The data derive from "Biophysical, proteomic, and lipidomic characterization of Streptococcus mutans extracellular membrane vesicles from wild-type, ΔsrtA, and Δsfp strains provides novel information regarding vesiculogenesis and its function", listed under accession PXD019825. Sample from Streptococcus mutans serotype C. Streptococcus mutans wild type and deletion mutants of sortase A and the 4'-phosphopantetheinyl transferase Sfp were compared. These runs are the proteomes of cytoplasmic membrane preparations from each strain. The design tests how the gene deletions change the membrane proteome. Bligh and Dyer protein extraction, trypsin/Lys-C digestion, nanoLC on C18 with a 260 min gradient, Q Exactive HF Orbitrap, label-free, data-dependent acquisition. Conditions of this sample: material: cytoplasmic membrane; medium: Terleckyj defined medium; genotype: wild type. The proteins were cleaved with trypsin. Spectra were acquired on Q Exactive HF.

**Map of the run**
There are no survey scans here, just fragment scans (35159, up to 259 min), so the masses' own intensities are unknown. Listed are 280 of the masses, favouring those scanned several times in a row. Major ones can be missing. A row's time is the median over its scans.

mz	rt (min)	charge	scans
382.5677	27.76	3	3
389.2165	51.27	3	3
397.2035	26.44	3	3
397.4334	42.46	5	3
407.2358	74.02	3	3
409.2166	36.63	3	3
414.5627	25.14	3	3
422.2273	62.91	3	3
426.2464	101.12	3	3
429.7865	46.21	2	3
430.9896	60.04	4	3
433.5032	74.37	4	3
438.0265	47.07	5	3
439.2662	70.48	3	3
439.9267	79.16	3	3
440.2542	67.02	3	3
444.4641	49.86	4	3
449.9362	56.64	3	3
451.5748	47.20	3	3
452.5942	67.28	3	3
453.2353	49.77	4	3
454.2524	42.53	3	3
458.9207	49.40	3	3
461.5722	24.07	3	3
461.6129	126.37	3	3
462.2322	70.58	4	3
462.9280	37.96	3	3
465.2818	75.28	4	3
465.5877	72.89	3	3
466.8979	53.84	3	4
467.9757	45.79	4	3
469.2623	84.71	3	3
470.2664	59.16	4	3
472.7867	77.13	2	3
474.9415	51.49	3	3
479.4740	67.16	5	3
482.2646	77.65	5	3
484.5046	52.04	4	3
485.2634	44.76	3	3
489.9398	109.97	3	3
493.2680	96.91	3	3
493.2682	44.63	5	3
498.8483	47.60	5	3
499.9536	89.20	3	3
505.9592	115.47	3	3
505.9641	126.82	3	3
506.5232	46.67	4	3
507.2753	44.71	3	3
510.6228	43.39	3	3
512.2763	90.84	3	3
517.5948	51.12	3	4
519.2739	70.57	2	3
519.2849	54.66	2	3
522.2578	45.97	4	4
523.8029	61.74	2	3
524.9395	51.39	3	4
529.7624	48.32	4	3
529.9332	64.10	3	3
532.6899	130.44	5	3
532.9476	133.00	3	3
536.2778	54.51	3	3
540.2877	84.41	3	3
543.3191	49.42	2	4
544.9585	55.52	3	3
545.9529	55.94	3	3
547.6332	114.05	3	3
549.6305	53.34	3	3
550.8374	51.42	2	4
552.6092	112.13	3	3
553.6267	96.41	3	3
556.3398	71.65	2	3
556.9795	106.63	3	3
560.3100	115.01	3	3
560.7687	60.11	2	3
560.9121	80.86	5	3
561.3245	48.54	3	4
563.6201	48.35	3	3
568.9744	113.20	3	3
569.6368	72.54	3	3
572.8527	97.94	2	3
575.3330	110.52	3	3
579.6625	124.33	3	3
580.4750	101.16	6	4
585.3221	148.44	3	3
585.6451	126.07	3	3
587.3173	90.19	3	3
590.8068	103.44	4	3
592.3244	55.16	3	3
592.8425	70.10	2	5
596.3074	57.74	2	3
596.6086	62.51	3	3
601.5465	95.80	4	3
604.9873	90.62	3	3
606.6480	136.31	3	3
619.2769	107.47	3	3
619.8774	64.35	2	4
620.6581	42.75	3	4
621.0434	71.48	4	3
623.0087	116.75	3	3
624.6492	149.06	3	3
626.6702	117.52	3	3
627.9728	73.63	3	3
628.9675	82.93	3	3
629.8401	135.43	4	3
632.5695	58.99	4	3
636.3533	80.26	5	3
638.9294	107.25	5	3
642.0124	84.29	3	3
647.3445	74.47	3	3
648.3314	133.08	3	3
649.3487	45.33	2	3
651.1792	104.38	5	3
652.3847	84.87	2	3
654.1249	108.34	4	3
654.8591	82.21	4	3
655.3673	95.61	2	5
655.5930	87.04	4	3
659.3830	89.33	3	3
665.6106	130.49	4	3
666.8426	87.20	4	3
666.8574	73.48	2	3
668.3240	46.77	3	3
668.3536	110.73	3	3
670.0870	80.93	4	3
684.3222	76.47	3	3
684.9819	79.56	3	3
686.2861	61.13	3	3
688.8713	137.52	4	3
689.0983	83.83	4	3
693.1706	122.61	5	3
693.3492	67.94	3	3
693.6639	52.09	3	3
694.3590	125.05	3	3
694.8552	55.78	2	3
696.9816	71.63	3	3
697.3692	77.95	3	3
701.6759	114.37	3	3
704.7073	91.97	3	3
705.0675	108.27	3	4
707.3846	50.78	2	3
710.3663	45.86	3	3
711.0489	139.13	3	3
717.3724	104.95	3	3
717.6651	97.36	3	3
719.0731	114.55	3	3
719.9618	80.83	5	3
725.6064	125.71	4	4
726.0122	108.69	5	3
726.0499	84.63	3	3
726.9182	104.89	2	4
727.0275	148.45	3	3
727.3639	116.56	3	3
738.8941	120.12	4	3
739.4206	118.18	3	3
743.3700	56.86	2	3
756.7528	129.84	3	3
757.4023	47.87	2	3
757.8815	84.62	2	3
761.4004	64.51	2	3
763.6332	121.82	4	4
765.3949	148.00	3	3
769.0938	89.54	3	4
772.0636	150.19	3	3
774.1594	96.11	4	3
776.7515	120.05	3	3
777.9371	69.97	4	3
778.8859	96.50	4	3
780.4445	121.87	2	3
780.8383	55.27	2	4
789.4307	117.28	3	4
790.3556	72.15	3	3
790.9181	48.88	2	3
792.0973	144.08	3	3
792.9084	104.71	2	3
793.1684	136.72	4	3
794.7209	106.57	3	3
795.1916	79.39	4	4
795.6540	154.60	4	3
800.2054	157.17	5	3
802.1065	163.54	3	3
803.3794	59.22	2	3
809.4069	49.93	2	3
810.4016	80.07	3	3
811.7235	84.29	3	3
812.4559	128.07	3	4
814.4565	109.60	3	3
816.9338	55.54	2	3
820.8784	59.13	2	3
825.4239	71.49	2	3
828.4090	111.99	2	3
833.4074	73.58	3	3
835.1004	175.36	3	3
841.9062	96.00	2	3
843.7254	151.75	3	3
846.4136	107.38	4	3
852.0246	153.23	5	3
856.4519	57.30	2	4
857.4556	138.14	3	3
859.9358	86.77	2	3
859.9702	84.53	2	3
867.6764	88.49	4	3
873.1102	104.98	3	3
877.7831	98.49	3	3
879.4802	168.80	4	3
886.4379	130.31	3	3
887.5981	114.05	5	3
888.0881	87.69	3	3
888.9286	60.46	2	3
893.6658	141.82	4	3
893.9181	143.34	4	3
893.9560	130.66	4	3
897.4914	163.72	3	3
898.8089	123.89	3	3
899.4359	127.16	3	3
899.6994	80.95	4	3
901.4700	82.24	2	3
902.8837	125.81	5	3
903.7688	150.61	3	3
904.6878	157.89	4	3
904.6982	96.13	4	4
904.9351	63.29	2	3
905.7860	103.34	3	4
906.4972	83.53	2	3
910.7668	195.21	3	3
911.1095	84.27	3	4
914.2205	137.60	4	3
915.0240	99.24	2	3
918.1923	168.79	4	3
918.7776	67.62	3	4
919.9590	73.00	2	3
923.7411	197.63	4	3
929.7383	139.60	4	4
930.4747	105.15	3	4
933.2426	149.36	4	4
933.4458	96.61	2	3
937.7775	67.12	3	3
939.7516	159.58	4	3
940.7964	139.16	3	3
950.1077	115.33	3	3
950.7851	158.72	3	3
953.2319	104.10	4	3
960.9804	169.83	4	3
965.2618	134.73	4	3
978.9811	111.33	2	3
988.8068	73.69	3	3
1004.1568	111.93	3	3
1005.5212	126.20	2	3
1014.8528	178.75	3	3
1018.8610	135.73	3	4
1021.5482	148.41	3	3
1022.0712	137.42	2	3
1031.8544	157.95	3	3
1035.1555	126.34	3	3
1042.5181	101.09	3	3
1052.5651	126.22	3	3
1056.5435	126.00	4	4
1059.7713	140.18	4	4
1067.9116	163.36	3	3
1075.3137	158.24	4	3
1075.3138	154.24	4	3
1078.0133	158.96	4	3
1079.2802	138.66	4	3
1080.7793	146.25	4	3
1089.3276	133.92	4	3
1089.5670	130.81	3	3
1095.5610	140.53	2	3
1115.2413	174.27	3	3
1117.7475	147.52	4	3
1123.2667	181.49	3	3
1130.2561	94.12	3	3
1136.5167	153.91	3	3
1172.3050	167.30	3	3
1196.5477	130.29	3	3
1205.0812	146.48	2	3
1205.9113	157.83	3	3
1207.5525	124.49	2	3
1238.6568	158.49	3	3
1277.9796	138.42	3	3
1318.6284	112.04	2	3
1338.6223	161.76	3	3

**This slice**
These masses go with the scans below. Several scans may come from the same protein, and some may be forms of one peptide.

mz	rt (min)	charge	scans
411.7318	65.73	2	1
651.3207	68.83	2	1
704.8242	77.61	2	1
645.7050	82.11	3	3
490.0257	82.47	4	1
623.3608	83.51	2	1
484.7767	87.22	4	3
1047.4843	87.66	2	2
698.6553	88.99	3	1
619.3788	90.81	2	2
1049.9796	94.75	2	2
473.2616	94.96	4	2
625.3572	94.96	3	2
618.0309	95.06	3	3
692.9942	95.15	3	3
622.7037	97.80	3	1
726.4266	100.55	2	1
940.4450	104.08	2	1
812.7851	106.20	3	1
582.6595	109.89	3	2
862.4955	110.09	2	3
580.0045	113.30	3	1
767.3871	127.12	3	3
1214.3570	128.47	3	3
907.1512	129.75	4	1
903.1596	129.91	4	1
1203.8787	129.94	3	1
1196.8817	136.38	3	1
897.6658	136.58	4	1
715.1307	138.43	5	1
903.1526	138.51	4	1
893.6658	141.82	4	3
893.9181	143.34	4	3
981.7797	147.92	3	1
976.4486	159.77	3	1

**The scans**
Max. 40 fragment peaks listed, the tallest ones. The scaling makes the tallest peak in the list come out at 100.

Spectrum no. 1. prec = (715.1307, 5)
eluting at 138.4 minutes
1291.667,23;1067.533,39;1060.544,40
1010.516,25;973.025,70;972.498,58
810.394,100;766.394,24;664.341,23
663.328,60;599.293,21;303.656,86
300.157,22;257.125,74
Likeliest peptide: AAANESYGYTEDPIVSSDIVGMSFGSLFDATQTK
Certainty: low, 60%
Source protein: Glyceraldehyde-3-phosphate dehydrogenase (gapC, Q8DVV3), if the peptide is right
Peaks accounted for: 663.328 y6 | 810.394 y7 | 1010.516 y9 | 1067.533 y10 | 599.293 y11-17^2 | 257.125 internal-AAN

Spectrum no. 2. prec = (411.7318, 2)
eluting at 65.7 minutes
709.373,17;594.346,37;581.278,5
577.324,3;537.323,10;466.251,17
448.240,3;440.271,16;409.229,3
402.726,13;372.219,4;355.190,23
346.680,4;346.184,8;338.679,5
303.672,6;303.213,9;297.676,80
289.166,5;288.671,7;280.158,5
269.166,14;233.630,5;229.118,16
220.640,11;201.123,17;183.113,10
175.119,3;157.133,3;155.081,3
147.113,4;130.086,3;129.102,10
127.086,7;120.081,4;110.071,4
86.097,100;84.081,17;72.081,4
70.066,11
Likeliest peptide: LDGPHRK
Certainty: very high, 99%
Source protein: Glyceraldehyde-3-phosphate dehydrogenase (gapC, Q8DVV3)
Peaks accounted for: 147.113 y1 | 303.213 y2 | 440.271 y3 | 537.323 y4 | 269.166 y4^2 | 594.346 y5 | 297.676 y5^2 | 709.373 y6 | 355.190 y6^2 | 229.118 b2 | 338.679 b6^2 | 129.102 y1-18 | 130.086 y1-17 | 577.324 y5-17 | 289.166 y5-17^2 | 346.184 y6-18^2 | 346.680 y6-17^2 | 201.123 a2 | 402.726 parent-18^2 | 127.086 internal-GP-28 | 155.081 internal-GP | 448.240 internal-GPHR | 70.066 immonium P | 84.081 immonium K-17 | 86.097 immonium L/I | 110.071 immonium H

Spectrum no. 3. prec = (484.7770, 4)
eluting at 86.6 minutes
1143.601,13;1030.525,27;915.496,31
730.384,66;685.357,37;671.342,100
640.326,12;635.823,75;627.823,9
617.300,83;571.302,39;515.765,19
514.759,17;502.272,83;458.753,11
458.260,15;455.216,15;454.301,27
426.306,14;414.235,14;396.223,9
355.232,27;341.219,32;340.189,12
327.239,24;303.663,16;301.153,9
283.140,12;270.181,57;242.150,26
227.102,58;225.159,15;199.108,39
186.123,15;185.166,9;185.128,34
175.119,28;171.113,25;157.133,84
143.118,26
Likeliest peptide: AIGLVIPELN(deam)GKLDGAAQR
Certainty: very high, 99%
Source protein: Glyceraldehyde-3-phosphate dehydrogenase (gapC, Q8DVV3)
Peaks accounted for: 175.119 y1 | 502.272 y5 | 617.300 y6 | 730.384 y7 | 915.496 y9 | 1030.525 y10 | 515.765 y10^2 | 1143.601 y11 | 685.357 y13^2 | 185.128 b2 | 242.150 b3 | 355.232 b4 | 454.301 b5 | 627.823 y12-18^2 | 157.133 a2 | 327.239 a4 | 426.306 a5 | 143.118 internal-IG-28 | 171.113 internal-IG | 186.123 internal-GK | 199.108 internal-PE-28 | 227.102 internal-PE | 270.181 internal-GLV | 340.189 internal-IPE | 414.235 internal-LN(deam)GK | 455.216 internal-PELN(deam) | 640.326 internal-PELN(deam)GK

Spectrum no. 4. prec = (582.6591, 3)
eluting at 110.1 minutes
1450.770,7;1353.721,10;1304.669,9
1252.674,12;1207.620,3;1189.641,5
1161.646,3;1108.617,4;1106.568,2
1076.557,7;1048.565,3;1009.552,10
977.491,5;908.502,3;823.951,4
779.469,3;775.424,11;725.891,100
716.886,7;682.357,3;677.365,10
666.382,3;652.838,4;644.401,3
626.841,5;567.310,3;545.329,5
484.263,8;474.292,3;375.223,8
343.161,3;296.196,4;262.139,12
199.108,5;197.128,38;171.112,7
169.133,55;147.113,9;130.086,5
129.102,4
Likeliest peptide: no peptide assigned

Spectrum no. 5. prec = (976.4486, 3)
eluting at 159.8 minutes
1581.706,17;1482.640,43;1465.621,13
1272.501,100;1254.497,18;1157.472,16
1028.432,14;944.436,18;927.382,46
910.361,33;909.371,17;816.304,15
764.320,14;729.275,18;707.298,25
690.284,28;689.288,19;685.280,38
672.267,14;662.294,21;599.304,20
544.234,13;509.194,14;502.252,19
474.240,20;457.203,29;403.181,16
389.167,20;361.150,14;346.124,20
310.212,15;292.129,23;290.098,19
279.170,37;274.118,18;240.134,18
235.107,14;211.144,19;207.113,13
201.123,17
Likeliest peptide: AAANESYGYTEDPIVSSDIVGMSFGSLF
Certainty: high, 90%
Source protein: Glyceraldehyde-3-phosphate dehydrogenase (gapC, Q8DVV3)
Peaks accounted for: 279.170 y2 | 457.203 b5 | 544.234 b6 | 707.298 b7 | 764.320 b8 | 927.382 b9 | 1028.432 b10 | 1157.472 b11 | 1272.501 b12 | 1482.640 b14 | 1581.706 b15 | 689.288 b7-18 | 909.371 b9-18 | 910.361 b9-17 | 1254.497 b12-18 | 1465.621 b14-17 | 201.123 internal-SL | 207.113 internal-SF-28 | 211.144 internal-PI | 235.107 internal-SF | 274.118 internal-SFG-18 | 290.098 internal-SSD | 292.129 internal-SFG | 310.212 internal-PIV | 346.124 internal-TED | 389.167 internal-VSSD | 403.181 internal-SSDI | 599.304 internal-PIVSSD

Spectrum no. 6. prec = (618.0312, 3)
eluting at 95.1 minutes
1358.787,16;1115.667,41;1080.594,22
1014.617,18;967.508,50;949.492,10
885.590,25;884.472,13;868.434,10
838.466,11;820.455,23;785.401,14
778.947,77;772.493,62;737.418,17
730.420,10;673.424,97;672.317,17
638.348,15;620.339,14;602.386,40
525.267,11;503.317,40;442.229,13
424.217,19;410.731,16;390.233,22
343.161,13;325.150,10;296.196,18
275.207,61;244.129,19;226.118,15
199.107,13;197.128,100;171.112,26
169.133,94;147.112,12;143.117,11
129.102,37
Likeliest peptide: VPVPTGSVTELVAVLDKK
Certainty: high, 90%
Other contenders: PVVPTGSVTELVAVLDKK - very low, 5%
The order of two neighbouring residues is in doubt.
Source protein: Glyceraldehyde-3-phosphate dehydrogenase (gapC, Q8DVV3)
Peaks accounted for (best match): 147.112 y1 | 275.207 y2 | 390.233 y3 | 503.317 y4 | 602.386 y5 | 673.424 y6 | 772.493 y7 | 1014.617 y9 | 1115.667 y10 | 1358.787 y13 | 730.420 y14^2 | 778.947 y15^2 | 197.128 b2 | 296.196 b3 | 638.348 b7 | 737.418 b8 | 838.466 b9 | 967.508 b10 | 1080.594 b11 | 129.102 y1-18 | 620.339 b7-18 | 820.455 b9-18 | 949.492 b10-18 | 169.133 a2 | 143.117 internal-VA-28 | 171.112 internal-VA | 199.107 internal-PT | 244.129 internal-DK | 343.161 internal-PTGS | 442.229 internal-PTGSV

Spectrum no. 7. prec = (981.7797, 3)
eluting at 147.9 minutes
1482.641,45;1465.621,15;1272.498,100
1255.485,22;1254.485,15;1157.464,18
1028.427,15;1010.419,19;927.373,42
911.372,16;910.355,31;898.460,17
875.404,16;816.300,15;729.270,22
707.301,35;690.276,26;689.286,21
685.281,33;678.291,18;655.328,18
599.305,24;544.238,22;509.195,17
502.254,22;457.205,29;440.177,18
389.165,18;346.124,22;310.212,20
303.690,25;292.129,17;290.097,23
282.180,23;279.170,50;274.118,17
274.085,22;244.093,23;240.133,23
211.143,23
Relative to scan 5, this peptide measures about 15.99 Da heavier. Recurring here: that scan's b6, b7, b9, b10, b11, b12, b14 and y2.
Likeliest peptide: AAANESYGYTEDPIVSSDIVGM(ox)SFGSLF
Certainty: high, 90%
Source protein: Glyceraldehyde-3-phosphate dehydrogenase (gapC, Q8DVV3)
Peaks accounted for: 279.170 y2 | 457.205 b5 | 544.238 b6 | 707.301 b7 | 927.373 b9 | 1028.427 b10 | 1157.464 b11 | 1272.498 b12 | 1482.641 b14 | 440.177 b5-17 | 689.286 b7-18 | 690.276 b7-17 | 910.355 b9-17 | 1010.419 b10-18 | 1254.485 b12-18 | 1255.485 b12-17 | 1465.621 b14-17 | 211.143 internal-PI | 244.093 internal-NE | 274.118 internal-SFG-18 | 290.097 internal-SSD | 292.129 internal-SFG | 310.212 internal-PIV | 346.124 internal-TED | 389.165 internal-VSSD | 599.305 internal-PIVSSD

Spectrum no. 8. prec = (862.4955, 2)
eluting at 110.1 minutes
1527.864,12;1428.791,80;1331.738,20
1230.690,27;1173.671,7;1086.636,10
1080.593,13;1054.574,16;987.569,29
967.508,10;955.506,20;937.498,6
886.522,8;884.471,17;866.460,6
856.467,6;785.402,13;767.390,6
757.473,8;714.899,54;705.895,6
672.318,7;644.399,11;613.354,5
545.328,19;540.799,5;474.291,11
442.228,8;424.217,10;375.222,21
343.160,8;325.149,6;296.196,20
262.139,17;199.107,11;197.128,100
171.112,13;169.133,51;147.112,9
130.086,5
Compared with scan 6, the neutral mass is about 128.10 Da lighter. Recurring here: that scan's b2, b3, b10, b11 and y1. Moved by the same mass: that scan's y3 to 262.139 (y2 here), y4 to 375.222 (y3 here), y5 to 474.291 (y4 here), y6 to 545.328 (y5 here), y7 to 644.399 (y6 here).
Likeliest peptide: VPVPTGSVTELVAVLDK
Certainty: very high, 99%
Source protein: Glyceraldehyde-3-phosphate dehydrogenase (gapC, Q8DVV3)
Peaks accounted for: 147.112 y1 | 262.139 y2 | 375.222 y3 | 474.291 y4 | 545.328 y5 | 644.399 y6 | 757.473 y7 | 886.522 y8 | 987.569 y9 | 1086.636 y10 | 1173.671 y11 | 1230.690 y12 | 1331.738 y13 | 1428.791 y14 | 714.899 y14^2 | 1527.864 y15 | 197.128 b2 | 296.196 b3 | 967.508 b10 | 1080.593 b11 | 130.086 y1-17 | 705.895 y14-18^2 | 169.133 a2 | 171.112 internal-VA | 199.107 internal-PT | 343.160 internal-PTGS | 442.228 internal-PTGSV

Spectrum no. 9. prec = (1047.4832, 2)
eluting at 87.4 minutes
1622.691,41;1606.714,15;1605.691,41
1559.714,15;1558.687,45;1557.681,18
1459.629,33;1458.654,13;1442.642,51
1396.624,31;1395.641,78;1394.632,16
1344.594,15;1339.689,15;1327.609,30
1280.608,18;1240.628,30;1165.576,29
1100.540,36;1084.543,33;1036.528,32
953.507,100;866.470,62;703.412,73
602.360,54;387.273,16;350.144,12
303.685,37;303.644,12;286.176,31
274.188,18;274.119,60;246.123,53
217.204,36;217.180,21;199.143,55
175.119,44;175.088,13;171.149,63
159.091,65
Likeliest peptide: VVSWYDN(deam)EM(ox)SYTSQLVR
Certainty: high, 95%
Source protein: Glyceraldehyde-3-phosphate dehydrogenase (gapC, Q8DVV3)
Peaks accounted for: 175.119 y1 | 274.188 y2 | 387.273 y3 | 602.360 y5 | 703.412 y6 | 866.470 y7 | 953.507 y8 | 1100.540 y9 | 1344.594 y11 | 1459.629 y12 | 1622.691 y13 | 199.143 b2 | 286.176 b3 | 1280.608 y11-64 | 1327.609 y11-17 | 1395.641 y12-64 | 1605.691 y13-17 | 171.149 a2 | 246.123 internal-SW-28 | 274.119 internal-SW | 159.091 immonium W

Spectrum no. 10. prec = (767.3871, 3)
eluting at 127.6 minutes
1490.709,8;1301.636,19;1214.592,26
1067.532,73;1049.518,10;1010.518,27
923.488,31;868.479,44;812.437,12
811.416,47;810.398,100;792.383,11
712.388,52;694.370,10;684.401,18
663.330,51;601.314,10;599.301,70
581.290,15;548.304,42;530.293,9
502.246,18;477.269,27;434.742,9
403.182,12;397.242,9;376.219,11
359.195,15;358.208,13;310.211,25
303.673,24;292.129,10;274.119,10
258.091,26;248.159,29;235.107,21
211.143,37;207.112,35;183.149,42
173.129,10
Likeliest peptide: PIVSSDIVGMSFGSLFDATQTK
Certainty: very high, 99%
Source protein: Glyceraldehyde-3-phosphate dehydrogenase (gapC, Q8DVV3)
Peaks accounted for: 248.159 y2 | 376.219 y3 | 477.269 y4 | 548.304 y5 | 663.330 y6 | 810.398 y7 | 923.488 y8 | 1010.518 y9 | 1067.532 y10 | 1214.592 y11 | 1301.636 y12 | 211.143 b2 | 310.211 b3 | 397.242 b4 | 599.301 b6 | 712.388 b7 | 868.479 b9 | 358.208 y3-18 | 359.195 y3-17 | 530.293 y5-18 | 792.383 y7-18 | 1049.518 y10-18 | 581.290 b6-18 | 694.370 b7-18 | 183.149 a2 | 207.112 internal-SF-28 | 235.107 internal-SF | 274.119 internal-SFG-18 | 292.129 internal-SFG | 403.182 internal-SSDI

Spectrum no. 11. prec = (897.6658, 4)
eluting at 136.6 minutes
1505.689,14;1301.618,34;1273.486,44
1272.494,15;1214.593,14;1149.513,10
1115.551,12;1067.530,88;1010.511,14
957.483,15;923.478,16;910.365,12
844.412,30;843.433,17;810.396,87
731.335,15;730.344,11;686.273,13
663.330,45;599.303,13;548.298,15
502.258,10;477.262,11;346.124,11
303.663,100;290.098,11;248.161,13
Relative to scan 10, the neutral mass is about 1287.49 Da heavier. The peaks in common include that scan's y5, y6, y7, y8, y9, y10, y11 and y12.
Likeliest peptide: AAANESYGYTEDPIVSSDIVGM(ox)SFGSLFDATQTK
Certainty: high, 90%
Source protein: Glyceraldehyde-3-phosphate dehydrogenase (gapC, Q8DVV3)
Peaks accounted for: 248.161 y2 | 477.262 y4 | 548.298 y5 | 663.330 y6 | 810.396 y7 | 923.478 y8 | 1010.511 y9 | 1067.530 y10 | 1214.593 y11 | 1301.618 y12 | 1505.689 y14 | 1272.494 b12 | 910.365 b9-17 | 290.098 internal-SSD | 346.124 internal-TED | 599.303 internal-PIVSSD

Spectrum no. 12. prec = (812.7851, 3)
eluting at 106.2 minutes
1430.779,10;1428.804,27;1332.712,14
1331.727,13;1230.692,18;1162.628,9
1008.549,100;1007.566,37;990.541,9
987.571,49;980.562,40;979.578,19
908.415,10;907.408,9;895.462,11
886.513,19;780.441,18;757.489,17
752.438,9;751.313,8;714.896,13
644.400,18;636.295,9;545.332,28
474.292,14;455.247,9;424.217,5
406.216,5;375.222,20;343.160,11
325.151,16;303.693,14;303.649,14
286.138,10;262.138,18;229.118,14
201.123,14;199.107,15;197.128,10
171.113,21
Likeliest peptide: LDGAAQRVPVPTGSVTELVAVLDK isolated at M+1
Certainty: low, 60%
Other contenders: LDGAAQ(deam)RVPVPTGSVTELVAVLDK - very low, 25%
The extra dalton could be deamidation or an isotope peak.
Source protein: Glyceraldehyde-3-phosphate dehydrogenase (gapC, Q8DVV3)
Peaks accounted for (best match): 262.138 y2 | 375.222 y3 | 474.292 y4 | 545.332 y5 | 644.400 y6 | 757.489 y7 | 886.513 y8 | 987.571 y9 | 1230.692 y12 | 1331.727 y13 | 1428.804 y14 | 714.896 y14^2 | 229.118 b2 | 286.138 b3 | 1007.566 b10 | 990.541 b10-17 | 1332.712 b14-17 | 1430.779 b15-18 | 201.123 a2 | 171.113 internal-VA | 197.128 internal-VP | 199.107 internal-PT | 343.160 internal-PTGS

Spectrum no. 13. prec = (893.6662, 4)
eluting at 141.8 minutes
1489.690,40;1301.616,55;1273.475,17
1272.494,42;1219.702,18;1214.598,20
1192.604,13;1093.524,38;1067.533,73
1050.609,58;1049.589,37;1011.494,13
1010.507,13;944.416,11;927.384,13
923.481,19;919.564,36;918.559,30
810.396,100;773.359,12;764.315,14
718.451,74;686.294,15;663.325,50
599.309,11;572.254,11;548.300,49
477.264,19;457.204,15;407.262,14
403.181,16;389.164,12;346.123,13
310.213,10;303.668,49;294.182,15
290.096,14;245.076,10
Relative to scan 11, this peptide measures about 16.00 Da lighter. Shared peaks include that scan's y5, y6, y7, y8, y9, y10, y11 and y12. Shifted by that mass: scan 11's y14 to 1489.690.
Likeliest peptide: AAANESYGYTEDPIVSSDIVGMSFGSLFDATQTK
Certainty: high, 90%
Source protein: Glyceraldehyde-3-phosphate dehydrogenase (gapC, Q8DVV3)
Peaks accounted for: 477.264 y4 | 548.300 y5 | 663.325 y6 | 810.396 y7 | 923.481 y8 | 1010.507 y9 | 1067.533 y10 | 1214.598 y11 | 1301.616 y12 | 1489.690 y14 | 457.204 b5 | 764.315 b8 | 927.384 b9 | 1272.494 b12 | 1093.524 y21-17^2 | 245.076 internal-ED | 290.096 internal-SSD | 310.213 internal-PIV | 346.123 internal-TED | 389.164 internal-VSSD | 403.181 internal-SSDI
Probable co-eluting peptide: LDVDENPNTAQNFGIMSIPTLLFK, 3+, precursor 893.12. Ions: 294.182 y2 | 407.262 y3 | 572.254 b5 | 686.294 b6 | 918.559 y8 | 1219.702 y11

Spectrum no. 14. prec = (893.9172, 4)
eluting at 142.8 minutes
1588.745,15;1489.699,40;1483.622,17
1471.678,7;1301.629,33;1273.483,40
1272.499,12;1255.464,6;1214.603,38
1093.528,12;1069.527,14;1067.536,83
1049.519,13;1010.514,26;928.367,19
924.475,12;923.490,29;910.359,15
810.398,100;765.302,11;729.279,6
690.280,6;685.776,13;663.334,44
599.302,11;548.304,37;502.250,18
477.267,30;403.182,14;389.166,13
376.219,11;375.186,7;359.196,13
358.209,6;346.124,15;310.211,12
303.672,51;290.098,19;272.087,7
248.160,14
Compared with scan 13, this peptide measures about 1.00 Da heavier. Recurring here: scan 13's y6, y7, y8, y9, y10, y11, y12 and y14. Moved by the same mass: that scan's b8 to 765.302, b9 to 928.367, b12 to 1273.483.
Likeliest peptide: AAAN(deam)ESYGYTEDPIVSSDIVGMSFGSLFDATQTK
Certainty: high, 85%
Source protein: Glyceraldehyde-3-phosphate dehydrogenase (gapC, Q8DVV3)
Peaks accounted for: 248.160 y2 | 376.219 y3 | 477.267 y4 | 548.304 y5 | 663.334 y6 | 810.398 y7 | 923.490 y8 | 1010.514 y9 | 1067.536 y10 | 1214.603 y11 | 1301.629 y12 | 1489.699 y14 | 765.302 b8 | 928.367 b9 | 1273.483 b12 | 1483.622 b14 | 358.209 y3-18 | 359.196 y3-17 | 1049.519 y10-18 | 1471.678 y14-18 | 1093.528 y21-17^2 | 910.359 b9-18 | 1255.464 b12-18 | 272.087 internal-SSD-18 | 290.098 internal-SSD | 310.211 internal-PIV | 346.124 internal-TED | 389.166 internal-VSSD | 403.182 internal-SSDI | 599.302 internal-PIVSSD

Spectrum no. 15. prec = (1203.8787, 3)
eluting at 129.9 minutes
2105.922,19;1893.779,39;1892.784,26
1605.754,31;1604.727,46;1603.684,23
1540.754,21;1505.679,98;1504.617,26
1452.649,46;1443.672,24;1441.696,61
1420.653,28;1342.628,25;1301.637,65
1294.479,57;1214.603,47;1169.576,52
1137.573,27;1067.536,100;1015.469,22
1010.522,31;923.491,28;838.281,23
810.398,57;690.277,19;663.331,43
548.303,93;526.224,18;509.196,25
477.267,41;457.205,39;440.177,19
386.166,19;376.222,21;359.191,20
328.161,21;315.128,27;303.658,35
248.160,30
Likeliest peptide: unassigned

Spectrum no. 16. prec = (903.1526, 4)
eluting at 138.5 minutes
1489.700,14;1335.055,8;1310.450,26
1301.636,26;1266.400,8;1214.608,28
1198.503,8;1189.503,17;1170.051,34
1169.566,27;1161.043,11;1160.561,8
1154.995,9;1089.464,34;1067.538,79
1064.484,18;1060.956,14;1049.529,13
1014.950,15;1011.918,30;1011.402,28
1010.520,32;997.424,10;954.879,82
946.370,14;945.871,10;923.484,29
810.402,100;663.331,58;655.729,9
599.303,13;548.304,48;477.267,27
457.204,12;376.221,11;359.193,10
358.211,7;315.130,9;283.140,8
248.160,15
Likeliest peptide: AAANESYGYTEDPIVSSDIVGMSFGSLFDATQTK plus a calcium ion in place of two protons (+37.947 Da), site not determined
Certainty: low, 40%
Source protein: Glyceraldehyde-3-phosphate dehydrogenase (gapC, Q8DVV3), if the peptide is right
Peaks accounted for: 248.160 y2 | 376.221 y3 | 477.267 y4 | 548.304 y5 | 663.331 y6 | 810.402 y7 | 923.484 y8 | 1010.520 y9 | 1067.538 y10 | 1214.608 y11 | 1301.636 y12 | 1489.700 y14 | 1014.950 y19^2 | 1064.484 y20^2 | 457.204 b5 | 358.211 y3-18 | 359.193 y3-17 | 1049.529 y10-18 | 1161.043 y22-17^2 | 1011.402 b10-17 | 315.130 internal-ANE

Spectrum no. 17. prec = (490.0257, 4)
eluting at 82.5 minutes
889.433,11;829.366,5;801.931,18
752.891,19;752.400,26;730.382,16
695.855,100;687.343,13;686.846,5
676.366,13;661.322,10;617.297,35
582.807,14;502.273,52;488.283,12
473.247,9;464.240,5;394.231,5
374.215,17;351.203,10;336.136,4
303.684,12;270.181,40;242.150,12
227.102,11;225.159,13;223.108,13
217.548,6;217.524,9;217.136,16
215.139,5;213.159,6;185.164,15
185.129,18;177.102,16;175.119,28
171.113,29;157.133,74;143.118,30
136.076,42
Relative to scan 3, the neutral mass is about 20.99 Da heavier. Recurring here: that scan's b2, b3, y1, y5, y6 and y7. Moved by the same mass, divided by the ion's charge: that scan's y13^2 to 695.855.
Likeliest peptide: AIGLVIPELNGKLDGAAQR with a sodium ion in place of a proton (+21.982 Da); the site is not settled
Certainty: high, 90%
Source protein: Glyceraldehyde-3-phosphate dehydrogenase (gapC, Q8DVV3)
Peaks accounted for: 175.119 y1 | 374.215 y3 | 502.273 y5 | 617.297 y6 | 730.382 y7 | 695.855 y13^2 | 464.240 y13^3 | 752.400 y14^2 | 801.931 y15^2 | 185.129 b2 | 242.150 b3 | 686.846 y13-18^2 | 687.343 y13-17^2 | 157.133 a2 | 143.118 internal-IG-28 | 171.113 internal-IG | 185.164 internal-LV-28 | 213.159 internal-LV | 270.181 internal-GLV

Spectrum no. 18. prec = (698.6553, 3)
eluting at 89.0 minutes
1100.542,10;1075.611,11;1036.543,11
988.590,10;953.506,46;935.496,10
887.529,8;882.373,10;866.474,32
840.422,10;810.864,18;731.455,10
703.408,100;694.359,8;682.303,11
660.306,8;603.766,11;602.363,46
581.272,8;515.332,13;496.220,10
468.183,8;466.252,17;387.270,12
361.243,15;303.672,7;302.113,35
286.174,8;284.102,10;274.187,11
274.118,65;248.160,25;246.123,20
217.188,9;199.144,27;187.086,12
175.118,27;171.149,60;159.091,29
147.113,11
The same neutral mass as scan 9, in a different charge state, but 2 min later. Recurring here: scan 9's y1, y2, y3, y5, y6, y7, y8 and y9.
Likeliest peptide: VVSWYDN(deam)EM(ox)SYTSQLVR
Certainty: moderate, 70%
Other contenders: VVSWYDNEM(ox)SYTSQLVR isolated at M+1 - very low, 20%
The extra dalton could be deamidation or an isotope peak.
Source protein: Glyceraldehyde-3-phosphate dehydrogenase (gapC, Q8DVV3)
Peaks accounted for (best match): 175.118 y1 | 274.187 y2 | 387.270 y3 | 515.332 y4 | 602.363 y5 | 703.408 y6 | 866.474 y7 | 953.506 y8 | 1100.542 y9 | 199.144 b2 | 286.174 b3 | 935.496 y8-18 | 1036.543 y9-64 | 171.149 a2 | 246.123 internal-SW-28 | 274.118 internal-SW | 159.091 immonium W

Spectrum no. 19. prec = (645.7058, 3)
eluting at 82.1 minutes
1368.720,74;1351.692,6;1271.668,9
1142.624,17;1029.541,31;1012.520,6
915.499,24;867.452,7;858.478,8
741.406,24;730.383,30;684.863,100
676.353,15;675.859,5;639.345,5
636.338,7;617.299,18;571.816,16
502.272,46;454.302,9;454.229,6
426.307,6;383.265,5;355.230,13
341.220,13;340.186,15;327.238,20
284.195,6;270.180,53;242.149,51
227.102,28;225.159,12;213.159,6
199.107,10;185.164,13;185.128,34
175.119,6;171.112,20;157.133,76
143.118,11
Against scan 3, the neutral mass is about 0.98 Da lighter. The peaks in common include that scan's b3, b4, b5, y1, y5, y6, y7 and y9. Moved by the same mass, divided by the ion's charge: that scan's y10 to 1029.541, y11 to 1142.624, y13^2 to 684.863.
Likeliest peptide: AIGLVIPELNGKLDGAAQR
Certainty: very high, 99%
Source protein: Glyceraldehyde-3-phosphate dehydrogenase (gapC, Q8DVV3)
Peaks accounted for: 175.119 y1 | 502.272 y5 | 617.299 y6 | 730.383 y7 | 858.478 y8 | 915.499 y9 | 1029.541 y10 | 1142.624 y11 | 571.816 y11^2 | 1271.668 y12 | 636.338 y12^2 | 1368.720 y13 | 684.863 y13^2 | 741.406 y14^2 | 185.128 b2 | 242.149 b3 | 355.230 b4 | 454.302 b5 | 1012.520 y10-17 | 1351.692 y13-17 | 675.859 y13-18^2 | 676.353 y13-17^2 | 157.133 a2 | 327.238 a4 | 426.307 a5 | 143.118 internal-IG-28 | 171.112 internal-IG | 185.164 internal-LV-28 | 199.107 internal-PE-28 | 213.159 internal-LV | 227.102 internal-PE | 270.180 internal-GLV | 284.195 internal-IGL | 340.186 internal-IPE | 383.265 internal-IGLV | 454.229 internal-PELN | 639.345 internal-PELNGK

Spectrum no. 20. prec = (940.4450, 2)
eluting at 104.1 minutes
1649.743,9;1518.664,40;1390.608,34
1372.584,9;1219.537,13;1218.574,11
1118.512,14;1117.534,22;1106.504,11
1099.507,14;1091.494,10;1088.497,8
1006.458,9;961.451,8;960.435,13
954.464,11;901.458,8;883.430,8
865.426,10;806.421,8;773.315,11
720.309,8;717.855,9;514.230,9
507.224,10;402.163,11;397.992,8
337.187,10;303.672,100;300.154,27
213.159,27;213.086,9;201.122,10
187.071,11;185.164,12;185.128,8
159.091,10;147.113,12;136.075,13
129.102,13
Likeliest peptide: EGLMTTIHAYTGDQMVL
Certainty: very high, 99%
Source protein: Glyceraldehyde-3-phosphate dehydrogenase (gapC, Q8DVV3)
Peaks accounted for: 187.071 b2 | 300.154 b3 | 883.430 b8 | 954.464 b9 | 1117.534 b10 | 1218.574 b11 | 1390.608 b13 | 1518.664 b14 | 1649.743 b15 | 213.159 y2-18 | 514.230 b5-18 | 865.426 b8-18 | 1099.507 b10-18 | 402.163 internal-TGDQ | 136.075 immonium Y

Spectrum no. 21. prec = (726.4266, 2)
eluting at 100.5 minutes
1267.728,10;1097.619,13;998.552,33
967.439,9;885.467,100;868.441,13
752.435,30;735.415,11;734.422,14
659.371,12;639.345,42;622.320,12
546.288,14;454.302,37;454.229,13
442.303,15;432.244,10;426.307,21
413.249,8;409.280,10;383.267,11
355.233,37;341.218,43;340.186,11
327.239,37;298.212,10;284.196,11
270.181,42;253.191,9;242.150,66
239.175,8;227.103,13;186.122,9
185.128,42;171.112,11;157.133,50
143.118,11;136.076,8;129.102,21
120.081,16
Compared with scan 19, the neutral mass is about 483.26 Da lighter. Recurring here: scan 19's b2, b3, b4 and b5. Moved by the same mass: that scan's y9 to 432.244 (y4 here), y10 to 546.288 (y5 here), y11 to 659.371 (y6 here), y13 to 885.467 (y8 here).
Likeliest peptide: AIGLVIPELNGKLD
Certainty: very high, 99%
Source protein: Glyceraldehyde-3-phosphate dehydrogenase (gapC, Q8DVV3)
Peaks accounted for: 432.244 y4 | 546.288 y5 | 659.371 y6 | 885.467 y8 | 998.552 y9 | 1097.619 y10 | 1267.728 y12 | 185.128 b2 | 242.150 b3 | 355.233 b4 | 454.302 b5 | 868.441 y8-17 | 157.133 a2 | 327.239 a4 | 426.307 a5 | 143.118 internal-IG-28 | 171.112 internal-IG | 186.122 internal-GK | 227.103 internal-PE | 270.181 internal-GLV | 284.196 internal-IGL | 340.186 internal-IPE | 383.267 internal-IGLV | 413.249 internal-LNGK | 454.229 internal-PELN | 639.345 internal-PELNGK

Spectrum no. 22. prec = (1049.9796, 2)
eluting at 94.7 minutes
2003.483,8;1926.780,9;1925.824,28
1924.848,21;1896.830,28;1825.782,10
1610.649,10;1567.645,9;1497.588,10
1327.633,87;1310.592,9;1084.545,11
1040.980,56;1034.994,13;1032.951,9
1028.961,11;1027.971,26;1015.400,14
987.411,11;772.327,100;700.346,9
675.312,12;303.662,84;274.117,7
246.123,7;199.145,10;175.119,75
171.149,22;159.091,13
Likeliest peptide: VVSWYDNEMSYTSQLVR plus a sodium ion in place of a proton (+21.982 Da), site not determined
Certainty: low, 40%
Source protein: Glyceraldehyde-3-phosphate dehydrogenase (gapC, Q8DVV3), if the peptide is right
Peaks accounted for: 175.119 y1 | 1084.545 y9 | 1327.633 y11 | 199.145 b2 | 772.327 b6 | 1015.400 b8 | 1497.588 b12 | 1825.782 b15 | 1924.848 b16 | 1310.592 y11-17 | 1610.649 y13-17 | 171.149 a2 | 1040.980 parent-18^2 | 246.123 internal-SW-28 | 274.117 internal-SW | 159.091 immonium W

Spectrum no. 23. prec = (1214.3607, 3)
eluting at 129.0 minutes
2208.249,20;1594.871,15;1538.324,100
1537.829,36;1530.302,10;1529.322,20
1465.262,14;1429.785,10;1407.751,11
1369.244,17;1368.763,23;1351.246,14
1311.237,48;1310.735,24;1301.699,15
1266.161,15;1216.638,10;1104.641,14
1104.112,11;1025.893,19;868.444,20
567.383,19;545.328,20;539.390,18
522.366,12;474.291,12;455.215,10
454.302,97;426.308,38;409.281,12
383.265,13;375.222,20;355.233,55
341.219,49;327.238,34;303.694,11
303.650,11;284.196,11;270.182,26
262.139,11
Against scan 3, the neutral mass is about 1704.98 Da heavier. Recurring here: that scan's b4 and b5. Moved by the same mass, divided by the ion's charge: that scan's y13^2 to 1537.829 (y30^2 here).
Likeliest peptide: AIGLVIPELN(deam)GKLDGAAQRVPVPTGSVTELVAVLDK
Certainty: moderate, 75%
Source protein: Glyceraldehyde-3-phosphate dehydrogenase (gapC, Q8DVV3), if the peptide is right
Peaks accounted for: 262.139 y2 | 375.222 y3 | 474.291 y4 | 545.328 y5 | 1104.112 y22^2 | 1310.735 y26^2 | 1537.829 y30^2 | 355.233 b4 | 454.302 b5 | 567.383 b6 | 1529.322 y30-17^2 | 327.238 a4 | 426.308 a5 | 539.390 a6 | 270.182 internal-GLV | 284.196 internal-IGL | 383.265 internal-IGLV | 455.215 internal-PELN(deam) | 1311.237 y26^2 13C | 1538.324 y30^2 13C

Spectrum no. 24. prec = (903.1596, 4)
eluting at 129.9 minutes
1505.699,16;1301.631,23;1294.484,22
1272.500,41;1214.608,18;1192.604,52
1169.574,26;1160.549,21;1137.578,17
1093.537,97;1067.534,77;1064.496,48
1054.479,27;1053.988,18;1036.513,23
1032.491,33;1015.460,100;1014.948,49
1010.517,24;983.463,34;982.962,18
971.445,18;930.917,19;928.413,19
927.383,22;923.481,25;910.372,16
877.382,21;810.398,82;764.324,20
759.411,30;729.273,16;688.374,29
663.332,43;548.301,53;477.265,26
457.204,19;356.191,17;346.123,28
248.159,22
Compared with scan 11, the neutral mass is about 21.98 Da heavier. Shared peaks include that scan's y6, y7, y8, y9, y10, y11, y12 and y14.
Likeliest peptide: AAANESYGYTEDPIVSSDIVGM(ox)SFGSLFDATQTK + a sodium ion in place of a proton (+21.982 Da) (site open)
Certainty: high, 90%
Source protein: Glyceraldehyde-3-phosphate dehydrogenase (gapC, Q8DVV3)
Peaks accounted for: 248.159 y2 | 477.265 y4 | 548.301 y5 | 663.332 y6 | 810.398 y7 | 923.481 y8 | 1010.517 y9 | 1067.534 y10 | 1214.608 y11 | 1301.631 y12 | 1505.699 y14 | 971.445 y18^2 | 1014.948 y19^2 | 1064.496 y20^2 | 1169.574 y22^2 | 457.204 b5 | 764.324 b8 | 927.383 b9 | 1272.500 b12 | 982.962 y19-64^2 | 1032.491 y20-64^2 | 1160.549 y22-18^2 | 910.372 b9-17 | 346.123 internal-TED | 983.463 y19-64^2 13C

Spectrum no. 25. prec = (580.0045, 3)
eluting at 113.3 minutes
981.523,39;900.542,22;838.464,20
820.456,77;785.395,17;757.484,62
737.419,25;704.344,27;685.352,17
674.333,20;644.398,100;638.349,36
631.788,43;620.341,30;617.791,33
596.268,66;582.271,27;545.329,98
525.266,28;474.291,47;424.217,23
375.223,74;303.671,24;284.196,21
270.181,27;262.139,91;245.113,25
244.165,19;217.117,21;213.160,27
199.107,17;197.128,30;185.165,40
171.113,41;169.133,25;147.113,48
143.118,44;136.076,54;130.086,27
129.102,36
Against scan 8, this peptide measures about 14.02 Da heavier. The peaks in common include that scan's b2, y1, y2, y3, y4, y5, y6 and y7. Moved by the same mass: that scan's b10 to 981.523, y8 to 900.542.
Likeliest peptide: VPVPTGSVTE(me)LVAVLDK
Certainty: high, 90%
Source protein: Glyceraldehyde-3-phosphate dehydrogenase (gapC, Q8DVV3)
Peaks accounted for: 147.113 y1 | 262.139 y2 | 375.223 y3 | 474.291 y4 | 545.329 y5 | 644.398 y6 | 757.484 y7 | 900.542 y8 | 197.128 b2 | 638.349 b7 | 737.419 b8 | 838.464 b9 | 981.523 b10 | 129.102 y1-18 | 130.086 y1-17 | 245.113 y2-17 | 620.341 b7-18 | 820.456 b9-18 | 169.133 a2 | 143.118 internal-VA-28 | 171.113 internal-VA | 185.165 internal-LV-28 | 199.107 internal-PT | 213.160 internal-LV | 270.181 internal-VAV | 284.196 internal-LVA

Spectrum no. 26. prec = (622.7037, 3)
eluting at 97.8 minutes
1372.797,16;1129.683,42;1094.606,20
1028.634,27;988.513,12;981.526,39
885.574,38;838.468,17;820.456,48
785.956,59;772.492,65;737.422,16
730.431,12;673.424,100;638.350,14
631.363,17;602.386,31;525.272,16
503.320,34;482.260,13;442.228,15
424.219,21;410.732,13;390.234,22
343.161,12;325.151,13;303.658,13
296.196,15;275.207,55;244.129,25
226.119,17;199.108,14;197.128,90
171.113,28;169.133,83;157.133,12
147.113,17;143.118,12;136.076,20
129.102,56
Compared with scan 6, this peptide measures about 14.02 Da heavier. The peaks in common include that scan's b9, y1, y2, y3, y4, y5, y6 and y7. Moved by the same mass: that scan's b10 to 981.526, b11 to 1094.606, y9 to 1028.634, y10 to 1129.683, y13 to 1372.797.
Likeliest peptide: VPVPTGSVTE(me)LVAVLDKK
Certainty: high, 90%
Source protein: Glyceraldehyde-3-phosphate dehydrogenase (gapC, Q8DVV3)
Peaks accounted for: 147.113 y1 | 275.207 y2 | 390.234 y3 | 503.320 y4 | 602.386 y5 | 673.424 y6 | 772.492 y7 | 885.574 y8 | 1028.634 y9 | 1129.683 y10 | 1372.797 y13 | 785.956 y15^2 | 197.128 b2 | 296.196 b3 | 638.350 b7 | 737.422 b8 | 838.468 b9 | 981.526 b10 | 1094.606 b11 | 129.102 y1-18 | 820.456 b9-18 | 169.133 a2 | 143.118 internal-VA-28 | 171.113 internal-VA | 199.108 internal-PT | 244.129 internal-DK | 343.161 internal-PTGS | 442.228 internal-PTGSV

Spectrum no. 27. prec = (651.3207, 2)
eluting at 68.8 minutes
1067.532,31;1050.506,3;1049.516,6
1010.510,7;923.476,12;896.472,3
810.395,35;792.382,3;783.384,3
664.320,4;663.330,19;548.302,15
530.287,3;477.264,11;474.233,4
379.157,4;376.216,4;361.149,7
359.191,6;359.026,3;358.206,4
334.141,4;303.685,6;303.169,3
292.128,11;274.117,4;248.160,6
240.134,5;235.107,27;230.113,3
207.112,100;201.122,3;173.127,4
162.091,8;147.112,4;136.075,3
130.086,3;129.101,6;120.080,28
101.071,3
Relative to scan 10, this peptide measures about 998.51 Da lighter. Shared peaks include scan 10's y3, y4, y5, y6, y7, y8, y9 and y10.
Likeliest peptide: SFGSLFDATQTK
Certainty: very high, 99%
Source protein: Glyceraldehyde-3-phosphate dehydrogenase (gapC, Q8DVV3)
Peaks accounted for: 147.112 y1 | 248.160 y2 | 376.216 y3 | 477.264 y4 | 548.302 y5 | 663.330 y6 | 810.395 y7 | 923.476 y8 | 1010.510 y9 | 1067.532 y10 | 235.107 b2 | 292.128 b3 | 379.157 b4 | 129.101 y1-18 | 130.086 y1-17 | 358.206 y3-18 | 359.191 y3-17 | 530.287 y5-18 | 792.382 y7-18 | 1049.516 y10-18 | 1050.506 y10-17 | 274.117 b3-18 | 361.149 b4-18 | 474.233 b5-18 | 207.112 a2 | 173.127 internal-SL-28 | 201.122 internal-SL | 230.113 internal-TQ | 334.141 internal-FDA | 101.071 immonium Q | 120.080 immonium F

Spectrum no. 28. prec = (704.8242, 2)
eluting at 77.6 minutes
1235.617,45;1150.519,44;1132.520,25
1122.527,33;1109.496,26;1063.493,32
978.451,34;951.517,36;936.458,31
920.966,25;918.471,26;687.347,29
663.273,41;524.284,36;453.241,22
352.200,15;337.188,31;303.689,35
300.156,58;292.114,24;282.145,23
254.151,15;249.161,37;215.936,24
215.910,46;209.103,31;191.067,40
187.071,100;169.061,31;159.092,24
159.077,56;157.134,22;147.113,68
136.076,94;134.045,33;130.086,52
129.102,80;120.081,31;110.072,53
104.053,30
Likeliest peptide: EGLMTTIHAYTGD
Certainty: very high, 99%
Source protein: Glyceraldehyde-3-phosphate dehydrogenase (gapC, Q8DVV3)
Peaks accounted for: 134.045 y1 | 191.067 y2 | 292.114 y3 | 663.273 y6 | 978.451 y9 | 1109.496 y10 | 187.071 b2 | 300.156 b3 | 169.061 b2-18 | 282.145 b3-18 | 936.458 b9-18 | 159.077 a2 | 209.103 internal-HA | 352.200 internal-TIH | 104.053 immonium M | 110.072 immonium H | 136.076 immonium Y

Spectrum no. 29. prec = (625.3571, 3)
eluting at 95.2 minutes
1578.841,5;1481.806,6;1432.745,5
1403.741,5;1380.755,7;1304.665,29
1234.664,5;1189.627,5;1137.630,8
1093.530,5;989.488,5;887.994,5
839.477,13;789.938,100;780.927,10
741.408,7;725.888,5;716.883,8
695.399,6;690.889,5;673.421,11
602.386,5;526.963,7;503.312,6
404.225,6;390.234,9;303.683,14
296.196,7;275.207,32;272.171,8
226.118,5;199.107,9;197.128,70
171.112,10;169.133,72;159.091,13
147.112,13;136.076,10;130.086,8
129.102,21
Relative to scan 6, this peptide measures about 21.98 Da heavier. Recurring here: that scan's b2, b3, y1, y2, y3, y4, y5 and y6. Shifted by that mass, divided by the ion's charge: that scan's b10 to 989.488, y10 to 1137.630, y13 to 1380.755, y14^2 to 741.408, y15^2 to 789.938.
Likeliest peptide: VPVPTGSVTELVAVLDKK with a sodium ion in place of a proton (+21.982 Da) (unlocalised)
Certainty: high, 90%
Source protein: Glyceraldehyde-3-phosphate dehydrogenase (gapC, Q8DVV3)
Peaks accounted for: 147.112 y1 | 275.207 y2 | 390.234 y3 | 503.312 y4 | 602.386 y5 | 673.421 y6 | 1137.630 y10 | 1380.755 y13 | 690.889 y13^2 | 1481.806 y14 | 741.408 y14^2 | 1578.841 y15 | 789.938 y15^2 | 526.963 y15^3 | 839.477 y16^2 | 887.994 y17^2 | 197.128 b2 | 296.196 b3 | 989.488 b10 | 129.102 y1-18 | 130.086 y1-17 | 780.927 y15-18^2 | 169.133 a2 | 171.112 internal-VA | 199.107 internal-PT

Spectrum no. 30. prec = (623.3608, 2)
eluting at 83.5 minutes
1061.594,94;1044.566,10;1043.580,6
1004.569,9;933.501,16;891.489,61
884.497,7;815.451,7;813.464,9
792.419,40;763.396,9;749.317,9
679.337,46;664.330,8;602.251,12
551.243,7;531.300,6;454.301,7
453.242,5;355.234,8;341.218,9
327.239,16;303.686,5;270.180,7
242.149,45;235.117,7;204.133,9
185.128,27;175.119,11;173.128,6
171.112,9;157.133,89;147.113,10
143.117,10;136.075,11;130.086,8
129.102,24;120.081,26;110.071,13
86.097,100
Against scan 21, this peptide measures about 206.13 Da lighter. The peaks in common include that scan's b2, b3, b4 and b5. Moved by the same mass: scan 21's y8 to 679.337 (y6 here), y9 to 792.419 (y7 here), y10 to 891.489 (y8 here), y12 to 1061.594 (y10 here).
Likeliest peptide: AIGLVIPELNGK with a sodium ion in place of a proton (+21.982 Da); the site is not settled
Certainty: high, 90%
Source protein: Glyceraldehyde-3-phosphate dehydrogenase (gapC, Q8DVV3)
Peaks accounted for: 147.113 y1 | 204.133 y2 | 679.337 y6 | 792.419 y7 | 891.489 y8 | 1004.569 y9 | 1061.594 y10 | 531.300 y10^2 | 185.128 b2 | 242.149 b3 | 355.234 b4 | 454.301 b5 | 129.102 y1-18 | 130.086 y1-17 | 1043.580 y10-18 | 1044.566 y10-17 | 157.133 a2 | 327.239 a4 | 143.117 internal-IG-28 | 171.112 internal-IG | 270.180 internal-GLV | 86.097 immonium L/I

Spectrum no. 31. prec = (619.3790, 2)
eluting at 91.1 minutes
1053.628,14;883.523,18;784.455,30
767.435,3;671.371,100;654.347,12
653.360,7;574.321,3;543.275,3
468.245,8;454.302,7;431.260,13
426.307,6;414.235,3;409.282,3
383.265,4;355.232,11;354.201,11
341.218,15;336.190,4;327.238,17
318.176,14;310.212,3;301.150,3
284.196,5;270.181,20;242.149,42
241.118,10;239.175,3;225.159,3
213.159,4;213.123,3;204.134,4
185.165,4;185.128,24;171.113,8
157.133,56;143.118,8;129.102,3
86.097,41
Relative to scan 30, this peptide measures about 7.96 Da lighter. Shared peaks include that scan's b2, b3, b4, b5 and y2. Shifted by that mass: scan 30's y6 to 671.371, y7 to 784.455, y8 to 883.523, y10 to 1053.628.
Likeliest peptide: AIGLVIPE(me)LNGK
Certainty: high, 90%
Source protein: Glyceraldehyde-3-phosphate dehydrogenase (gapC, Q8DVV3)
Peaks accounted for: 204.134 y2 | 318.176 y3 | 431.260 y4 | 574.321 y5 | 671.371 y6 | 336.190 y6^2 | 784.455 y7 | 883.523 y8 | 1053.628 y10 | 185.128 b2 | 242.149 b3 | 355.232 b4 | 454.302 b5 | 129.102 y1-18 | 301.150 y3-17 | 414.235 y4-17 | 653.360 y6-18 | 654.347 y6-17 | 767.435 y7-17 | 157.133 a2 | 327.238 a4 | 426.307 a5 | 143.118 internal-IG-28 | 171.113 internal-IG | 185.165 internal-LV-28 | 213.123 internal-PE(me)-28 | 213.159 internal-LV | 241.118 internal-PE(me) | 270.181 internal-GLV | 284.196 internal-IGL | 310.212 internal-VIP | 354.201 internal-IPE(me) | 383.265 internal-IGLV | 468.245 internal-PE(me)LN | 86.097 immonium L/I

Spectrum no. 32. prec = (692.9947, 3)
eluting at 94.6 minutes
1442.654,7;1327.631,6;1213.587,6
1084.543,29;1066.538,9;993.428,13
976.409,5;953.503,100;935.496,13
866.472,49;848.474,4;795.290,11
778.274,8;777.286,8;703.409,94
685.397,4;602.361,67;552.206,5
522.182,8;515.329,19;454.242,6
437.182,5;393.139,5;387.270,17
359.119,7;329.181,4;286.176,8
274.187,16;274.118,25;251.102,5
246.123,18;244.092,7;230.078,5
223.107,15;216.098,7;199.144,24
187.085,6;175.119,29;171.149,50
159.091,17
Relative to scan 9, the neutral mass is about 16.99 Da lighter. Recurring here: that scan's b3, y1, y2, y3, y5, y6, y7 and y8. Shifted by that mass: scan 9's y11 to 1327.631, y12 to 1442.654.
Likeliest peptide: VVSWYDNEMSYTSQLVR
Certainty: very high, 99%
Source protein: Glyceraldehyde-3-phosphate dehydrogenase (gapC, Q8DVV3)
Peaks accounted for: 175.119 y1 | 274.187 y2 | 387.270 y3 | 515.329 y4 | 602.361 y5 | 703.409 y6 | 866.472 y7 | 953.503 y8 | 1084.543 y9 | 1213.587 y10 | 1327.631 y11 | 1442.654 y12 | 199.144 b2 | 286.176 b3 | 993.428 b8 | 685.397 y6-18 | 935.496 y8-18 | 1066.538 y9-18 | 454.242 b4-18 | 976.409 b8-17 | 171.149 a2 | 216.098 internal-SQ | 223.107 internal-SY-28 | 230.078 internal-DN | 244.092 internal-NE | 246.123 internal-SW-28 | 251.102 internal-SY | 274.118 internal-SW | 329.181 internal-SQL | 359.119 internal-DNE | 393.139 internal-YDN | 437.182 internal-SWY | 522.182 internal-YDNE | 552.206 internal-SWYD | 159.091 immonium W

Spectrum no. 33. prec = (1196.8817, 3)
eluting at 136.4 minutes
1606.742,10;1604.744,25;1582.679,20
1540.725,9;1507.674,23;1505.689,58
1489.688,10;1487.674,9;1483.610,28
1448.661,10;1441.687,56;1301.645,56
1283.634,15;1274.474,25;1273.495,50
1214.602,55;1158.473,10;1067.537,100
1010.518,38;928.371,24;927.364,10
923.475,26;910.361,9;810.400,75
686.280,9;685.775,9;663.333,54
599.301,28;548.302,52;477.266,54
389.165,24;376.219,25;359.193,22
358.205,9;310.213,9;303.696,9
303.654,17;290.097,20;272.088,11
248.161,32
Against scan 11, this peptide measures about 0.99 Da heavier. Shared peaks include that scan's y6, y7, y8, y9, y10, y11, y12 and y14. Shifted by that mass: that scan's b12 to 1273.495.
Likeliest peptide: AAAN(deam)ESYGYTEDPIVSSDIVGM(ox)SFGSLFDATQTK
Certainty: high, 85%
Source protein: Glyceraldehyde-3-phosphate dehydrogenase (gapC, Q8DVV3)
Peaks accounted for: 248.161 y2 | 376.219 y3 | 477.266 y4 | 548.302 y5 | 663.333 y6 | 810.400 y7 | 923.475 y8 | 1010.518 y9 | 1067.537 y10 | 1214.602 y11 | 1301.645 y12 | 1448.661 y13 | 1505.689 y14 | 1604.744 y15 | 928.371 b9 | 1158.473 b11 | 1273.495 b12 | 1483.610 b14 | 1582.679 b15 | 358.205 y3-18 | 359.193 y3-17 | 599.301 y11-17^2 | 1283.634 y12-18 | 1441.687 y14-64 | 1487.674 y14-18 | 910.361 b9-18 | 272.088 internal-SSD-18 | 290.097 internal-SSD | 310.213 internal-PIV | 389.165 internal-VSSD

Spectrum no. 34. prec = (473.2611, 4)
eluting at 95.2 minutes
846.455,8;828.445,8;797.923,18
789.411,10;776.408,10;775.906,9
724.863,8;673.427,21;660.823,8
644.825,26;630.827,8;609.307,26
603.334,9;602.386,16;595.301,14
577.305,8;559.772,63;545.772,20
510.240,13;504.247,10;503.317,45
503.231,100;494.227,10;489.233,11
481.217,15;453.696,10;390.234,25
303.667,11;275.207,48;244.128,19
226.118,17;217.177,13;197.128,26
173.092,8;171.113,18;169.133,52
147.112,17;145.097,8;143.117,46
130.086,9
Relative to scan 6, this peptide measures about 37.94 Da heavier. Shared peaks include scan 6's b2, y1, y2, y3, y4, y5 and y6. Moved by the same mass, divided by the ion's charge: scan 6's y15^2 to 797.923.
Likeliest peptide: VPVPTGSVTELVAVLDKK plus a calcium ion in place of two protons (+37.947 Da), site not determined
Certainty: high, 90%
Source protein: Glyceraldehyde-3-phosphate dehydrogenase (gapC, Q8DVV3)
Peaks accounted for: 147.112 y1 | 275.207 y2 | 390.234 y3 | 503.317 y4 | 602.386 y5 | 673.427 y6 | 577.305 y10^2 | 797.923 y15^2 | 197.128 b2 | 130.086 y1-17 | 789.411 y15-17^2 | 169.133 a2 | 226.118 internal-GSV-18 | 244.128 internal-GSV

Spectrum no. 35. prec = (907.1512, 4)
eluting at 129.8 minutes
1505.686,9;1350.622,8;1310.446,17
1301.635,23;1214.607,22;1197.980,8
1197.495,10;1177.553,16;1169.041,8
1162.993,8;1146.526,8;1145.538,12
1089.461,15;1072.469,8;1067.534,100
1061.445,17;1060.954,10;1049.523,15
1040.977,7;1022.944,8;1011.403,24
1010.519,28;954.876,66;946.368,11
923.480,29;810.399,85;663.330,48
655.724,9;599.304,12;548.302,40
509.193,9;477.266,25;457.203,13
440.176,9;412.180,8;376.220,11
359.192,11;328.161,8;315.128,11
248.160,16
Compared with scan 11, this peptide measures about 37.94 Da heavier. Recurring here: scan 11's y6, y7, y8, y9, y10, y11, y12 and y14.
Likeliest peptide: AAANESYGYTEDPIVSSDIVGM(ox)SFGSLFDATQTK, carrying a calcium ion in place of two protons (+37.947 Da) at an undetermined site
Certainty: high, 90%
Source protein: Glyceraldehyde-3-phosphate dehydrogenase (gapC, Q8DVV3)
Peaks accounted for: 248.160 y2 | 376.220 y3 | 477.266 y4 | 548.302 y5 | 663.330 y6 | 810.399 y7 | 923.480 y8 | 1010.519 y9 | 1067.534 y10 | 1214.607 y11 | 1301.635 y12 | 1505.686 y14 | 1022.944 y19^2 | 1072.469 y20^2 | 1177.553 y22^2 | 328.161 b4 | 457.203 b5 | 359.192 y3-17 | 1049.523 y10-18 | 1169.041 y22-17^2 | 440.176 b5-17 | 1011.403 b10-17 | 315.128 internal-ANE

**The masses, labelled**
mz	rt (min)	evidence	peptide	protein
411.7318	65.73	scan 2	LDGPHRK	gapC
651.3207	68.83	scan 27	SFGSLFDATQTK	gapC
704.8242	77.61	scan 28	EGLMTTIHAYTGD	gapC
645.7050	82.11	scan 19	AIGLVIPELNGKLDGAAQR	gapC
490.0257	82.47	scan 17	AIGLVIPELNGKLDGAAQR + a sodium ion in place of a proton (+21.982 Da) (site open)	gapC
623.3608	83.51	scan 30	AIGLVIPELNGK, carrying a sodium ion in place of a proton (+21.982 Da) at an undetermined site	gapC
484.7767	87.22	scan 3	AIGLVIPELN(deam)GKLDGAAQR	gapC
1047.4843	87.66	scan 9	VVSWYDN(deam)EM(ox)SYTSQLVR	gapC
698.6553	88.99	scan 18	VVSWYDN(deam)EM(ox)SYTSQLVR (uncertain)	gapC
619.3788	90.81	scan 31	AIGLVIPE(me)LNGK	gapC
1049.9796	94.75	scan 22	VVSWYDNEMSYTSQLVR + a sodium ion in place of a proton (+21.982 Da) (site open) (only a guess)	gapC, if the peptide is right
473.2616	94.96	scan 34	VPVPTGSVTELVAVLDKK plus a calcium ion in place of two protons (+37.947 Da), site not determined	gapC
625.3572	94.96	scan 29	VPVPTGSVTELVAVLDKK with a sodium ion in place of a proton (+21.982 Da); the site is not settled	gapC
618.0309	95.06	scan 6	VPVPTGSVTELVAVLDKK	gapC
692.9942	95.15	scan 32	VVSWYDNEMSYTSQLVR	gapC
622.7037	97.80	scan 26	VPVPTGSVTE(me)LVAVLDKK	gapC
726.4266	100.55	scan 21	AIGLVIPELNGKLD	gapC
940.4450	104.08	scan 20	EGLMTTIHAYTGDQMVL	gapC
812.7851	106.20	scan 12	LDGAAQRVPVPTGSVTELVAVLDK isolated at M+1 (uncertain)	gapC
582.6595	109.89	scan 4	unassigned	-
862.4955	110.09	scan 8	VPVPTGSVTELVAVLDK	gapC
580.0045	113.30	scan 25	VPVPTGSVTE(me)LVAVLDK	gapC
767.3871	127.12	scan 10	PIVSSDIVGMSFGSLFDATQTK	gapC
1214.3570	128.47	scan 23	AIGLVIPELN(deam)GKLDGAAQRVPVPTGSVTELVAVLDK (uncertain)	gapC, if the peptide is right
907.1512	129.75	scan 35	AAANESYGYTEDPIVSSDIVGM(ox)SFGSLFDATQTK plus a calcium ion in place of two protons (+37.947 Da), site not determined	gapC
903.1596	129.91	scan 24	AAANESYGYTEDPIVSSDIVGM(ox)SFGSLFDATQTK with a sodium ion in place of a proton (+21.982 Da); the site is not settled	gapC
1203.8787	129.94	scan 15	unassigned	-
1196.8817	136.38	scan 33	AAAN(deam)ESYGYTEDPIVSSDIVGM(ox)SFGSLFDATQTK	gapC
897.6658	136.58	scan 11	AAANESYGYTEDPIVSSDIVGM(ox)SFGSLFDATQTK	gapC
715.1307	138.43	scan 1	AAANESYGYTEDPIVSSDIVGMSFGSLFDATQTK (uncertain)	gapC, if the peptide is right
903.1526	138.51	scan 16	AAANESYGYTEDPIVSSDIVGMSFGSLFDATQTK with a calcium ion in place of two protons (+37.947 Da) (unlocalised) (only a guess)	gapC, if the peptide is right
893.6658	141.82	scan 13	AAANESYGYTEDPIVSSDIVGMSFGSLFDATQTK	gapC
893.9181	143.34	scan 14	AAAN(deam)ESYGYTEDPIVSSDIVGMSFGSLFDATQTK	gapC
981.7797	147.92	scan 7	AAANESYGYTEDPIVSSDIVGM(ox)SFGSLF	gapC
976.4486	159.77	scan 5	AAANESYGYTEDPIVSSDIVGMSFGSLF	gapC

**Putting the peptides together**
- Scans 2, 3, 5, 6, 7, 8, 9, 10, 11, 12, 13, 14, 17, 18, 19, 20, 21, 24, 25, 26, 27, 28, 29, 30, 31, 32, 33, 34 and 35: 14 peptides of Glyceraldehyde-3-phosphate dehydrogenase (gapC, Q8DVV3). These scans cover residues 173-195, 218-254, 266-299 and 311-327 of its 337 residues. Scans 1, 16, 22 and 23 may belong here too.